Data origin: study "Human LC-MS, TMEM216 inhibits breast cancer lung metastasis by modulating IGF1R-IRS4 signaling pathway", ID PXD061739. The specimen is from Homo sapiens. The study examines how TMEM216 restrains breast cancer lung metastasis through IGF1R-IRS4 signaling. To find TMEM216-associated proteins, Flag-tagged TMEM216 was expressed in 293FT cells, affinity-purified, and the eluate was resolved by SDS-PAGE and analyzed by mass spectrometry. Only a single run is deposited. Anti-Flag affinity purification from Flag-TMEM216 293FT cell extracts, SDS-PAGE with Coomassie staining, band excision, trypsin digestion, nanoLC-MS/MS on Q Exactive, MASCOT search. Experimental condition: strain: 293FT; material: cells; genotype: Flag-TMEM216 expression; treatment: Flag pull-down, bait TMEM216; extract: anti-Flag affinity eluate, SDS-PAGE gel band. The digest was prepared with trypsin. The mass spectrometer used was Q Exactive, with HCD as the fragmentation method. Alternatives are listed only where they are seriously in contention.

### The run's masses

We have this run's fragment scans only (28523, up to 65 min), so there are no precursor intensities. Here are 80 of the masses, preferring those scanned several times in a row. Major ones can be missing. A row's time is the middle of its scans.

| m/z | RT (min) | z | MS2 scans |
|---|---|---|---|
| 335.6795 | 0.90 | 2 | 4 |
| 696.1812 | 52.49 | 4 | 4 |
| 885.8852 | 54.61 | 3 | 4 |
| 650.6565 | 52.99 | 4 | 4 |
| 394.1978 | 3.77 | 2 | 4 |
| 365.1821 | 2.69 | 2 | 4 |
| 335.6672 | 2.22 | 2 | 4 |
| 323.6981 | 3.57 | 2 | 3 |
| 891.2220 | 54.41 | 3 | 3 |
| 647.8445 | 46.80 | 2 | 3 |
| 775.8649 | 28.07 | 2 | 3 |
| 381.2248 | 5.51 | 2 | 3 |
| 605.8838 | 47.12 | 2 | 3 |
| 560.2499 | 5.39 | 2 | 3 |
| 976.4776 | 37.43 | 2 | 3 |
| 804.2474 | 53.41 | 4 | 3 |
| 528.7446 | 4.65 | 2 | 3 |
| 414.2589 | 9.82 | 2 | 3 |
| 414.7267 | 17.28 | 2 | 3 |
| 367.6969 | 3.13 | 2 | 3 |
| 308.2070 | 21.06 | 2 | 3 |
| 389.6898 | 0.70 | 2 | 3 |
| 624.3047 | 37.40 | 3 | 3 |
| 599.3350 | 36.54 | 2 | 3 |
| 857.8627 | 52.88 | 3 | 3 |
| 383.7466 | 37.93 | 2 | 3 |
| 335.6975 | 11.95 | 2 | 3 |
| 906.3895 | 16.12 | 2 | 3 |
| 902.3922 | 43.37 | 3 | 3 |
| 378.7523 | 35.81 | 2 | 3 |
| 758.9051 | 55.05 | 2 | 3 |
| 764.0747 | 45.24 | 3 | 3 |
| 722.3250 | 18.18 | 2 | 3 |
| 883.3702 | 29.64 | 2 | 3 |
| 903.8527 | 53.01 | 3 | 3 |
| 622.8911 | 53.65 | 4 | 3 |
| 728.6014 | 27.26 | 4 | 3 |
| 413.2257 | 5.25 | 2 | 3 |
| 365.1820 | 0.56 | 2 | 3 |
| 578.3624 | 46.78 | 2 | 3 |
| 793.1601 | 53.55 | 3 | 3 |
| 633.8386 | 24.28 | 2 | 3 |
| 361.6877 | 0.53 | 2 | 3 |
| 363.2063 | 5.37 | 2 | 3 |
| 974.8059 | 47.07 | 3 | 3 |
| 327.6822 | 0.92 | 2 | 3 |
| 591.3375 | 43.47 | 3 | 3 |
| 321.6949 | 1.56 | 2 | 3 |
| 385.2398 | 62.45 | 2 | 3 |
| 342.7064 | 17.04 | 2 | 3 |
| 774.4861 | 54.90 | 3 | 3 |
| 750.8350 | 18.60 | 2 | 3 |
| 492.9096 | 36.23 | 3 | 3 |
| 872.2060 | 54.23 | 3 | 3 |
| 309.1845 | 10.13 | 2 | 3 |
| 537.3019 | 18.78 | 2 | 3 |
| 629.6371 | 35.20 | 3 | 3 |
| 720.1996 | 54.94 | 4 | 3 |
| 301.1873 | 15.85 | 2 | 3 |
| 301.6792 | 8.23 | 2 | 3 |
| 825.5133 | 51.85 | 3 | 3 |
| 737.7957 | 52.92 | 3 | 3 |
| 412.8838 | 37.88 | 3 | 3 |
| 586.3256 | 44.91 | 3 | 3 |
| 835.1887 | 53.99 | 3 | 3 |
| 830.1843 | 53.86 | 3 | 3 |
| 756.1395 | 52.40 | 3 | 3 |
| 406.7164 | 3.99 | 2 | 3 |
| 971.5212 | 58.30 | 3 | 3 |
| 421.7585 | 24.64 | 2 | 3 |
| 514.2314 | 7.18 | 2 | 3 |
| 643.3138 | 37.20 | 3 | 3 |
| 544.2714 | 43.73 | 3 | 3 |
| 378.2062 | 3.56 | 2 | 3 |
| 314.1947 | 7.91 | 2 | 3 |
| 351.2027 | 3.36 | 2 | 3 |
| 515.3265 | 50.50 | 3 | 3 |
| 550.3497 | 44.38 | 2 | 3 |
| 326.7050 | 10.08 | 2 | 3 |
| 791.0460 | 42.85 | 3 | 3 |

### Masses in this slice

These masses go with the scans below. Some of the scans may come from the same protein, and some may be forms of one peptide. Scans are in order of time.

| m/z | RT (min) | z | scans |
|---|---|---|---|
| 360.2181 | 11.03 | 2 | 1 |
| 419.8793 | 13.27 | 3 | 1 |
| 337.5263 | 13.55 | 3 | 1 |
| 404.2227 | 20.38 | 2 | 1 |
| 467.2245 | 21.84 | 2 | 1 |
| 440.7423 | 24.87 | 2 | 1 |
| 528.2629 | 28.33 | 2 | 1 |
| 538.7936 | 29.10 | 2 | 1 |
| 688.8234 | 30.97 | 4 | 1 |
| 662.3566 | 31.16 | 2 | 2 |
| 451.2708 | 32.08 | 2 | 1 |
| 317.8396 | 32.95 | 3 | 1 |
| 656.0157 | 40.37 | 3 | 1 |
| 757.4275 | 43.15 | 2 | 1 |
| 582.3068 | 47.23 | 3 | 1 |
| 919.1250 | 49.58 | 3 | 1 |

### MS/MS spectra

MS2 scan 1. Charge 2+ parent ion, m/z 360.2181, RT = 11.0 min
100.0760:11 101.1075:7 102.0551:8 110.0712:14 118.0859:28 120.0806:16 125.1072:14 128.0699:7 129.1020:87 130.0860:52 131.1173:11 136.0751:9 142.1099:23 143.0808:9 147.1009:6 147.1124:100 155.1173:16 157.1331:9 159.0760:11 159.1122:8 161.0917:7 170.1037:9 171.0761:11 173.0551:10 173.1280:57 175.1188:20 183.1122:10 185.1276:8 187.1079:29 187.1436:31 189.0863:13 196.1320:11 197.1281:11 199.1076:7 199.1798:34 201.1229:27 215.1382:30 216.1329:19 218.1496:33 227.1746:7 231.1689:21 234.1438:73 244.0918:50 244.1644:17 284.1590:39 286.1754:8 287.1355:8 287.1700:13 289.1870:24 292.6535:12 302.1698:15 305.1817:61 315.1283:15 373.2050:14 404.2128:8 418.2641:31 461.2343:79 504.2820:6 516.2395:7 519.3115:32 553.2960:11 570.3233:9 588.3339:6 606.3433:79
Possible sequences:
#1 LSTLASK | 0.95
Labelled peaks:
ion	m/z
K immonium	101.1075
y1-H2O	129.1020
y1-NH3	130.0860
y1	147.1124
internal LA-CO	157.1331
internal AS	159.0760
internal ST-CO	161.0917
internal ST-H2O	171.0761
a2	173.1280
b2-H2O	183.1122
internal LA	185.1276
internal TL-CO	187.1436
internal ST	189.0863
internal TL-H2O	197.1281
b2	201.1229
internal TL	215.1382
y2-H2O	216.1329
y2	234.1438
b3-H2O	284.1590
internal TLA	286.1754
y3-H2O	287.1700
b3	302.1698
y3	305.1817
internal STLA	373.2050
y4	418.2641
y5	519.3115
y6-H2O	588.3339
y6	606.3433

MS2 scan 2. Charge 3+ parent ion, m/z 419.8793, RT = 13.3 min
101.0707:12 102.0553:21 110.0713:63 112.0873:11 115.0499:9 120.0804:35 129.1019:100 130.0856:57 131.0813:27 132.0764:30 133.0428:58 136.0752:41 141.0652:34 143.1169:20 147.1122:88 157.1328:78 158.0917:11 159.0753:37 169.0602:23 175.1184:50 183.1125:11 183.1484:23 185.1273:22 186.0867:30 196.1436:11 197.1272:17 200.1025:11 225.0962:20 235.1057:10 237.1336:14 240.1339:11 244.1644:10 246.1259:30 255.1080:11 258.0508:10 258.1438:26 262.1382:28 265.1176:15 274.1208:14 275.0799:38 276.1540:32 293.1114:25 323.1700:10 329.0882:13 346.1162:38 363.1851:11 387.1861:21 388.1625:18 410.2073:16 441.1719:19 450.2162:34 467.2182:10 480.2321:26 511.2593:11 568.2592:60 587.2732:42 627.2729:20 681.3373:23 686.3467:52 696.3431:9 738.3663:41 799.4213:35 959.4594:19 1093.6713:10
Possible sequences:
#1 IANC(cam)IVHSTDK | 0.99
Labelled peaks:
ion	m/z
H immonium	110.0713
y1-H2O	129.1019
y1-NH3	130.0856
C(cam) immonium	133.0428
y1	147.1122
a2	157.1328
b2	185.1273
y2	262.1382
internal ANC(cam)	346.1162
y3	363.1851
internal NC(cam)I	388.1625
internal HSTD	441.1719
y4	450.2162
y8++	480.2321
y5	587.2732
y6	686.3467
y7	799.4213
y8	959.4594

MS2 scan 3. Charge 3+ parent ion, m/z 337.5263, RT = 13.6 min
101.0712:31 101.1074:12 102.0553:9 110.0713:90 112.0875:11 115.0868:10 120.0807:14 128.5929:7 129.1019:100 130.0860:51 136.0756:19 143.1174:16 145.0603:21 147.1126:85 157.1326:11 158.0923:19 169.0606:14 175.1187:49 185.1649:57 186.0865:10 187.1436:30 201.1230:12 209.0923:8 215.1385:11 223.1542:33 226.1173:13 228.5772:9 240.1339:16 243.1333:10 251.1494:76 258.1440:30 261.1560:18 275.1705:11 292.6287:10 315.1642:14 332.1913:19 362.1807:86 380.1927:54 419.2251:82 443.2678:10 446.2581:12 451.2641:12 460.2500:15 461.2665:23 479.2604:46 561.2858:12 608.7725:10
Possible sequences:
#1 HLEVISGQK | 0.99
Labelled peaks:
ion	m/z
Q immonium	101.0712
K immonium	101.1074
E immonium	102.0553
H immonium	110.0713
y1-H2O	129.1019
y1-NH3	130.0860
internal SG	145.0603
y1	147.1126
internal GQ-CO	158.0923
internal GQ	186.0865
internal IS	201.1230
internal LE-CO	215.1385
a2	223.1542
b4++	240.1339
internal LE	243.1333
b2	251.1494
y2-NH3	258.1440
y2	275.1705
y3-NH3	315.1642
y3	332.1913
b3-H2O	362.1807
b3	380.1927
y4	419.2251
a4	451.2641
b4	479.2604

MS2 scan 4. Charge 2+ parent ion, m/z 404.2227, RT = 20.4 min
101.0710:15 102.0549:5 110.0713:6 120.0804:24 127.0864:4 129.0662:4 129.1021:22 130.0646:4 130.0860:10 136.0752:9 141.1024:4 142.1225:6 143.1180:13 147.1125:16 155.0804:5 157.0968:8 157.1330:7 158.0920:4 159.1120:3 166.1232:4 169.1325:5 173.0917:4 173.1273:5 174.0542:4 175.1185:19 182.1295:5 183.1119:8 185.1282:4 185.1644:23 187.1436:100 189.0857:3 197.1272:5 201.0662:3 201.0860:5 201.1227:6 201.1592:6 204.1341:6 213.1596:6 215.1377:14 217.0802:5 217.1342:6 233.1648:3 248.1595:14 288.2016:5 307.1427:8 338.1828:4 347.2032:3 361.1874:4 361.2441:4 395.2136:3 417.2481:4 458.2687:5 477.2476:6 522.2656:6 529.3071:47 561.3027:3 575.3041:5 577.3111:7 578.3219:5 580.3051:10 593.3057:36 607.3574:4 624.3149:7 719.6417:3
Possible sequences:
#1 TLASM(ox)LR | 0.95
Labelled peaks:
ion	m/z
y1-NH3	158.0920
y1	175.1185
a2	187.1436
b2-H2O	197.1272
b2	215.1377
y2	288.2016
precursor-H2O++	395.2136
y4-CH4SO	458.2687
y4	522.2656
y5-CH4SO	529.3071
y5	593.3057

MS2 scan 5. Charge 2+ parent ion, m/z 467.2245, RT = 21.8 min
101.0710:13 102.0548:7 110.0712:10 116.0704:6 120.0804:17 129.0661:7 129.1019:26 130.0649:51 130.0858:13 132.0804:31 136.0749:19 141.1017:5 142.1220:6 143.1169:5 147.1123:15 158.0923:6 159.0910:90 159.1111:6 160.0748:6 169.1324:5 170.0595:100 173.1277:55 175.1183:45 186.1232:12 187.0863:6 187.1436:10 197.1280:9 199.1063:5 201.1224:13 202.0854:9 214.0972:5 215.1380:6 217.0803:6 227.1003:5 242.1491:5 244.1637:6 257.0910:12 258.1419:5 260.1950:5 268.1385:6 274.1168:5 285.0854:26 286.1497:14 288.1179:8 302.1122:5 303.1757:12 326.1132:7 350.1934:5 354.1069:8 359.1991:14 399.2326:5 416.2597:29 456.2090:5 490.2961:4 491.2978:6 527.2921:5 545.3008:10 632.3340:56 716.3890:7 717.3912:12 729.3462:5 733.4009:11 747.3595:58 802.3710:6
Possible sequences:
#1 WDSELQR | 0.99
Labelled peaks:
ion	m/z
Q immonium	101.0710
E immonium	102.0548
y1-NH3	158.0923
W immonium	159.0910
y1	175.1183
a2	274.1168
y2-NH3	286.1497
b2	302.1122
y2	303.1757
y3-NH3	399.2326
y3	416.2597
y4-H2O	527.2921
y4	545.3008
y5	632.3340
y6-H2O	729.3462
y6	747.3595

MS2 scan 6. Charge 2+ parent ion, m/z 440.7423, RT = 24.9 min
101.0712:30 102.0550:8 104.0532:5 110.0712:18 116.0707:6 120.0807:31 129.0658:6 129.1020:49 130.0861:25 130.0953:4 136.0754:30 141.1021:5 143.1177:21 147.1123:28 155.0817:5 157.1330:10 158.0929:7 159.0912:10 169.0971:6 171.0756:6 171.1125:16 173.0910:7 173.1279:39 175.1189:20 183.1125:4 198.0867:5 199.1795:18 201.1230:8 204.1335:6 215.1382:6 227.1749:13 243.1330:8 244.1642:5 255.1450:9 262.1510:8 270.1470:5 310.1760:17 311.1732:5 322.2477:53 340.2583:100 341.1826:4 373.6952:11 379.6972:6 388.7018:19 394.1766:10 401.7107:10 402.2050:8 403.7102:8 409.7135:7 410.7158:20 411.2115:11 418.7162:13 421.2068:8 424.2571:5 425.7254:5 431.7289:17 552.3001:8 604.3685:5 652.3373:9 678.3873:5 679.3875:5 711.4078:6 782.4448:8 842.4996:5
Possible sequences:
#1 QSLIEYK | 0.85
Labelled peaks:
ion	m/z
a1	101.0712
E immonium	102.0550
y1-H2O	129.1020
y1-NH3	130.0861
Y immonium	136.0754
y1	147.1123
b2-H2O	198.0867
y2	310.1760
b3-H2O	311.1732
y3-H2O	421.2068
b4-H2O	424.2571
precursor-H2O++	431.7289
y4	552.3001

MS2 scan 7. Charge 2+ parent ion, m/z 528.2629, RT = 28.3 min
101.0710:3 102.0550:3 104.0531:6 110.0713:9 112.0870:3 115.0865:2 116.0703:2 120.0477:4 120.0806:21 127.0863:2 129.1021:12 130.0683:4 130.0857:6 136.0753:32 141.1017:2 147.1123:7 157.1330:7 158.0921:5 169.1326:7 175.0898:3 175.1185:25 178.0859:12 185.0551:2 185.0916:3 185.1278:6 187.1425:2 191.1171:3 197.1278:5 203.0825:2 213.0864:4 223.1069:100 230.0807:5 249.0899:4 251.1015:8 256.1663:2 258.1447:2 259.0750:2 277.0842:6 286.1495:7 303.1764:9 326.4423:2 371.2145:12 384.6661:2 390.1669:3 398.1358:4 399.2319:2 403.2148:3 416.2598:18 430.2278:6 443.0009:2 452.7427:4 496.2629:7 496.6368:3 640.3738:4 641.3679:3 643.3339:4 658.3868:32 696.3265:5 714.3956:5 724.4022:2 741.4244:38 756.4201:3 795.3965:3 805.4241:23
Possible sequences:
#1 SYM(ox)ELLQR | 0.99
Labelled peaks:
ion	m/z
Q immonium	101.0710
E immonium	102.0550
M immonium	104.0531
R-NH3 immonium	112.0870
Y immonium	136.0753
y1-NH3	158.0921
y1	175.1185
a2	223.1069
internal M(ox)E-CO	249.0899
b2	251.1015
internal M(ox)E-H2O	259.0750
internal M(ox)E	277.0842
y2-NH3	286.1495
y2	303.1764
y6-CH4SO++	371.2145
internal M(ox)EL	390.1669
b3	398.1358
y3-NH3	399.2319
y6++	403.2148
y3	416.2598
precursor-CH4SO++	496.2629
y5-H2O	640.3738
y5	658.3868
y6-CH4SO	741.4244
y6	805.4241

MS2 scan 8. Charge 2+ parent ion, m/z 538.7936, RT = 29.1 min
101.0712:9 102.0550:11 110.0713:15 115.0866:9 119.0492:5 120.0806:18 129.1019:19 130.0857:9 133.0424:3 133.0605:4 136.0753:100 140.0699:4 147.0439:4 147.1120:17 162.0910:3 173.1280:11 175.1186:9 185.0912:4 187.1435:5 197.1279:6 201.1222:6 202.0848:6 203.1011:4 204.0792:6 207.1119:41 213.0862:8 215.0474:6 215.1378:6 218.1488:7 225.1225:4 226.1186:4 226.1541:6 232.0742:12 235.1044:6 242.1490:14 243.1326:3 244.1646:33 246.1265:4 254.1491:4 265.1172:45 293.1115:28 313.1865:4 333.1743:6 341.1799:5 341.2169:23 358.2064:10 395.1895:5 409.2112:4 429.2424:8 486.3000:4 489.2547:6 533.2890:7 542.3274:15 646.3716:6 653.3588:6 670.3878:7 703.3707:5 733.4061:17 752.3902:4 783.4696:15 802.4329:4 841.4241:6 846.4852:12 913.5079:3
Possible sequences:
#1 ETLSLTVDAK | 0.99
Labelled peaks:
ion	m/z
a1	102.0550
y1-H2O	129.1019
y1-NH3	130.0857
y1	147.1120
y2-NH3	201.1222
a2	203.1011
b2-H2O	213.0862
y2	218.1488
y3	333.1743
y5	533.2890
y6	646.3716
y7	733.4061
b8-H2O	841.4241
y8	846.4852
Likely also present: YELQLANPK/2 at m/z 538.29, with y2 244.1646, b2 293.1115, y3 358.2064, y4 429.2424, y5 542.3274, y6 670.3878, y7 783.4696

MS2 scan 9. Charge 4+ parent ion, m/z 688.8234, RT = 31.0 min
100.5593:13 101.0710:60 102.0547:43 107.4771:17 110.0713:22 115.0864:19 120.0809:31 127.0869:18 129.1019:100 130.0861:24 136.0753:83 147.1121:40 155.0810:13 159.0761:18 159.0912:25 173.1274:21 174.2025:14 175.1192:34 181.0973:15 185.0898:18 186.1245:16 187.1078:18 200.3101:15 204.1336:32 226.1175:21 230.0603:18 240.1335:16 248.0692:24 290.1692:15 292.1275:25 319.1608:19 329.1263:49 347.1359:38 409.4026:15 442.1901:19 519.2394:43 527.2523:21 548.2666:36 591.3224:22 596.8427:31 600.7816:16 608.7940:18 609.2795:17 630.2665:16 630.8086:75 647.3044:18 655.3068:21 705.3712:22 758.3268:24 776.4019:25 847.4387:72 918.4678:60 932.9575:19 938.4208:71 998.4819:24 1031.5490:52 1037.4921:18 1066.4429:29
Possible sequences:
#1 QHGHPQWLSAGQTEASVYQQAEDGK | 0.90
Labelled peaks:
ion	m/z
a1	101.0710
E immonium	102.0547
H immonium	110.0713
y1-H2O	129.1019
y1-NH3	130.0861
Y immonium	136.0753
y1	147.1121
W immonium	159.0912
y2-H2O	186.1245
y2-NH3	187.1078
y2	204.1336
y3	319.1608
b4-H2O	442.1901
y5	519.2394
b9-H2O++	527.2523
y6-NH3	630.2665
y6	647.3044
b12-H2O++	655.3068
y7-NH3	758.3268
y8	938.4208
y9	1037.4921

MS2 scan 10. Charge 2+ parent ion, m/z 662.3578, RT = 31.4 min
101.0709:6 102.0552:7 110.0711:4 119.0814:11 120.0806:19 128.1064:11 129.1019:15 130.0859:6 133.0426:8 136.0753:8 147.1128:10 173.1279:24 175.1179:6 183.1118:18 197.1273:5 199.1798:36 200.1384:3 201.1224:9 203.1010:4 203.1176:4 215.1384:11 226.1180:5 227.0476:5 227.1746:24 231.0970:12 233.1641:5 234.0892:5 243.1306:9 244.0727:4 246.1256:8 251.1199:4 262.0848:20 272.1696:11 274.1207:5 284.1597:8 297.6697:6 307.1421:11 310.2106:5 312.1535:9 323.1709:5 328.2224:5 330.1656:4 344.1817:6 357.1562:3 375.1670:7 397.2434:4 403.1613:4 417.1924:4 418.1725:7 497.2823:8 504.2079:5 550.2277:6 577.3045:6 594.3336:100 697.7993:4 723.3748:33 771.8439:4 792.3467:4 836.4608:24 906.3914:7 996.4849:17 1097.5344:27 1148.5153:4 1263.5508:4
Possible sequences:
#1 LLTC(cam)IEPPQPR | 0.99
Labelled peaks:
ion	m/z
Q immonium	101.0709
E immonium	102.0552
C(cam) immonium	133.0426
y1	175.1179
internal LT-H2O	197.1273
a2	199.1798
internal LT	215.1384
internal PQ	226.1180
b2	227.1746
internal TC(cam)-CO	234.0892
internal IE	243.1306
internal TC(cam)-H2O	244.0727
internal C(cam)I-CO	246.1256
internal TC(cam)	262.0848
y2	272.1696
internal C(cam)I	274.1207
y5++	297.6697
b3-H2O	310.2106
internal PPQ	323.1709
b3	328.2224
internal LTC(cam)-H2O	357.1562
internal LTC(cam)	375.1670
internal C(cam)IE	403.1613
y4	497.2823
internal TC(cam)IE	504.2079
y5-NH3	577.3045
y5	594.3336
y6	723.3748
y7	836.4608
y8	996.4849
y9	1097.5344
Likely also present: VTELFMDNKNELDQC(cam)K/3 at m/z 661.98, with y1 147.1128, b2 201.1224, y2 307.1421, b3 330.1656, y4 550.2277, y6 792.3467, y7 906.3914, y10 1263.5508

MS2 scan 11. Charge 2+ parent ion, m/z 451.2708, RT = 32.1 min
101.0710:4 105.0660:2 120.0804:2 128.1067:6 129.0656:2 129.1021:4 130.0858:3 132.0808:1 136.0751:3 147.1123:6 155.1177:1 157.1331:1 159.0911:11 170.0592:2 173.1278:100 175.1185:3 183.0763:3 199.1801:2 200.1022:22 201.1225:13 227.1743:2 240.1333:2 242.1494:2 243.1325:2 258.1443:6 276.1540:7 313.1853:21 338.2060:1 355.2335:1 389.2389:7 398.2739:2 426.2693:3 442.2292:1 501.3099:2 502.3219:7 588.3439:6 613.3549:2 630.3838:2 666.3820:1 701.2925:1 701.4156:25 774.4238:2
Possible sequences:
#1 SIAQLIEK | 0.99
Labelled peaks:
ion	m/z
Q immonium	101.0710
y1-H2O	129.1021
y1-NH3	130.0858
y1	147.1123
a2	173.1278
internal LI-CO	199.1801
internal AQ	200.1022
b2	201.1225
internal LI	227.1743
internal QL	242.1494
internal IE	243.1325
y2-H2O	258.1443
y2	276.1540
internal IAQ	313.1853
internal QLI	355.2335
y3	389.2389
internal IAQL	426.2693
y4	502.3219
y5-NH3	613.3549
y5	630.3838
y6	701.4156

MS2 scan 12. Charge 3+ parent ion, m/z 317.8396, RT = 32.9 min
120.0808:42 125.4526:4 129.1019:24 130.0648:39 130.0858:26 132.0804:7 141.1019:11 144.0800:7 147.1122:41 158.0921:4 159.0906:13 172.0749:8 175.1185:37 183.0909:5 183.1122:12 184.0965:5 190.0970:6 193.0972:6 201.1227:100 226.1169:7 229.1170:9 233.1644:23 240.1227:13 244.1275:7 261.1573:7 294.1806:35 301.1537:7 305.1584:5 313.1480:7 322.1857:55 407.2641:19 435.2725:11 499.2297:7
Possible sequences:
#1 KDWSLFR | 0.95
Labelled peaks:
ion	m/z
F immonium	120.0808
y1-NH3	158.0921
W immonium	159.0906
y1	175.1185
b2-H2O	226.1169
b2	244.1275
y2-NH3	305.1584
y2	322.1857
y3	435.2725
b4-H2O	499.2297

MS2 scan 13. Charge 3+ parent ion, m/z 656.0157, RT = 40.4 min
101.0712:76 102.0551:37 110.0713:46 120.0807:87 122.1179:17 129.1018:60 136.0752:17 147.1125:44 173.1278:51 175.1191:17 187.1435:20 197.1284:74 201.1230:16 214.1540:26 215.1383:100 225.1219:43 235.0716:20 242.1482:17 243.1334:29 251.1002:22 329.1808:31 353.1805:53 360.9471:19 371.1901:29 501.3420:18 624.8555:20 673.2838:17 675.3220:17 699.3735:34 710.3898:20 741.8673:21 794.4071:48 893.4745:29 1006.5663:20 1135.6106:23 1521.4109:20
Possible sequences:
#1 ELQLSM(ox)LEIVHPGQVEK | 0.99
Labelled peaks:
ion	m/z
Q immonium	101.0712
a1	102.0551
H immonium	110.0713
y1-H2O	129.1018
y1	147.1125
internal LS-CO	173.1278
internal LS	201.1230
internal LQ-CO	214.1540
a2	215.1383
b2-H2O	225.1219
internal LQ	242.1482
b2	243.1334
y6++	329.1808
b3-H2O	353.1805
b3	371.1901
y11++	624.8555
y7	794.4071
y8	893.4745
y9	1006.5663
y10	1135.6106

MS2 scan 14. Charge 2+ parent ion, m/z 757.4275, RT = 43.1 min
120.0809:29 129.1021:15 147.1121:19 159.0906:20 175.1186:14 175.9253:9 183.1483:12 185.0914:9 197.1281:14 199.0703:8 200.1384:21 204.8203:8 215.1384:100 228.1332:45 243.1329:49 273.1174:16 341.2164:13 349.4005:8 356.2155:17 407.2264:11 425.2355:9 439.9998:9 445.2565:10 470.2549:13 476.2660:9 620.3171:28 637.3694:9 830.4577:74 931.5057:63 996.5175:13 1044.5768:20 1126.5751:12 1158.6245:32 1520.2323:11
Possible sequences:
#1 EIINITPLGSSELK | 0.99
Labelled peaks:
ion	m/z
y1-H2O	129.1021
y1	147.1121
internal IN-CO	200.1384
a2	215.1384
internal IN	228.1332
b2	243.1329
internal IIN	341.2164
b3	356.2155
y8-NH3++	407.2264
b4	470.2549
y4	476.2660
y6	620.3171
y8	830.4577
y9	931.5057
y10	1044.5768
y11	1158.6245

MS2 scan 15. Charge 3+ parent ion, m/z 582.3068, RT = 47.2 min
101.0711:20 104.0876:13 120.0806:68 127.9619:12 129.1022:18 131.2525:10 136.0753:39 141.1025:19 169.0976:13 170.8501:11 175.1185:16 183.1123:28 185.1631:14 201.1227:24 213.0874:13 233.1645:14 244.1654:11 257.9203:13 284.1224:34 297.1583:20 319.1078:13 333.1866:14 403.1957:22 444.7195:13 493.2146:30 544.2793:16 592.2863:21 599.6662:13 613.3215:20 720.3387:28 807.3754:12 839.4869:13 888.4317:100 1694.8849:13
Possible sequences:
#1 VTLPDAFLPAQVC(cam)SAR | 0.90
Labelled peaks:
ion	m/z
Q immonium	101.0711
F immonium	120.0806
internal PA-CO	141.1025
internal PA	169.0976
y1	175.1185
b2-H2O	183.1123
b2	201.1227
internal PD	213.0874
internal PDA	284.1224
internal C(cam)SA	319.1078
y3	333.1866
y8++	444.7195
y4	493.2146
y5	592.2863
y6	720.3387
y8	888.4317

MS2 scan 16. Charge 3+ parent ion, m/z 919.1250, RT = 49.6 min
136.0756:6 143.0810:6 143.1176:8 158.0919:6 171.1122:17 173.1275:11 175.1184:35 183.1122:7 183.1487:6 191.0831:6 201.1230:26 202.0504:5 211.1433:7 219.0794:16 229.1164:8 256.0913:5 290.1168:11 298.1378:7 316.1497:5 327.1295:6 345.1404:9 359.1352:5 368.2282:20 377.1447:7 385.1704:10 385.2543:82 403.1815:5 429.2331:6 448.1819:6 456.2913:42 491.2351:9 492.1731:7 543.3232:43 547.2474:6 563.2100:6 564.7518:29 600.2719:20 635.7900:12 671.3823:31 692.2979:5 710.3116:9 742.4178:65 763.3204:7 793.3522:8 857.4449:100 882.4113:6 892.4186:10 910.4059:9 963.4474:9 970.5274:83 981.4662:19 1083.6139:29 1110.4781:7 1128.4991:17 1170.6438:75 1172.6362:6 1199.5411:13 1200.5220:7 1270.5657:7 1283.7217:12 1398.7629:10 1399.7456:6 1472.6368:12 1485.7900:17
Possible sequences: no reliable match

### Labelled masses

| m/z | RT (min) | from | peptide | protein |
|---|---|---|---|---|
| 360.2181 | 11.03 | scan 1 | LSTLASK | CIP2A |
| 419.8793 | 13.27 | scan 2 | IANC(cam)IVHSTDK | PPP6R3 |
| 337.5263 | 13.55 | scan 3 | HLEVISGQK | CIP2A |
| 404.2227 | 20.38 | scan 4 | TLASM(ox)LR | CIP2A |
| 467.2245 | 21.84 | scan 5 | WDSELQR | PIGT |
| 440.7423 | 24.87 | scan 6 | QSLIEYK | IQCB1 |
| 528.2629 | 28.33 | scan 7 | SYM(ox)ELLQR | CIP2A |
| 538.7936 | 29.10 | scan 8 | ETLSLTVDAK | PPP6R3 |
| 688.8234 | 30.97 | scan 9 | QHGHPQWLSAGQTEASVYQQAEDGK | ATG9A |
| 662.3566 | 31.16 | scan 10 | LLTC(cam)IEPPQPR | PPP6R3 |
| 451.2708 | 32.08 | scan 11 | SIAQLIEK | CIP2A |
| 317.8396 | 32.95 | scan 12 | KDWSLFR | PIGT |
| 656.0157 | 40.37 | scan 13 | ELQLSM(ox)LEIVHPGQVEK | IQCB1 |
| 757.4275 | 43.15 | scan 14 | EIINITPLGSSELK | IQCB1 |
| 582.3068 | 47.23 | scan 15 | VTLPDAFLPAQVC(cam)SAR | ATG9A |
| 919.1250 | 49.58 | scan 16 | unknown | - |

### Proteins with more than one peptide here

- Scans 1, 3, 4, 7 and 11: 5 peptides of Protein CIP2A (CIP2A, Q8TCG1). These scans cover residues 32-40, 630-636, 674-680, 730-737 and 776-783 of its 905 residues.
- Scans 2, 8 and 10: 3 peptides of Serine/threonine-protein phosphatase 6 regulatory subunit 3 (PPP6R3, Q5H9R7). These scans cover residues 169-179, 464-474 and 800-809 of its 873 residues.
- Scans 5 and 12: 2 peptides of GPI-anchor transamidase component PIGT (PIGT, Q969N2). These scans cover residues 54-60 and 256-262 of its 578 residues.
- Scans 6, 13 and 14: 3 peptides of IQ calmodulin-binding motif-containing protein 1 (IQCB1, Q15051). These scans cover residues 34-47, 365-381 and 412-418 of its 598 residues.
- Scans 9 and 15: 2 peptides of Autophagy-related protein 9A (ATG9A, Q7Z3C6). These scans cover residues 110-125 and 528-552 of its 839 residues.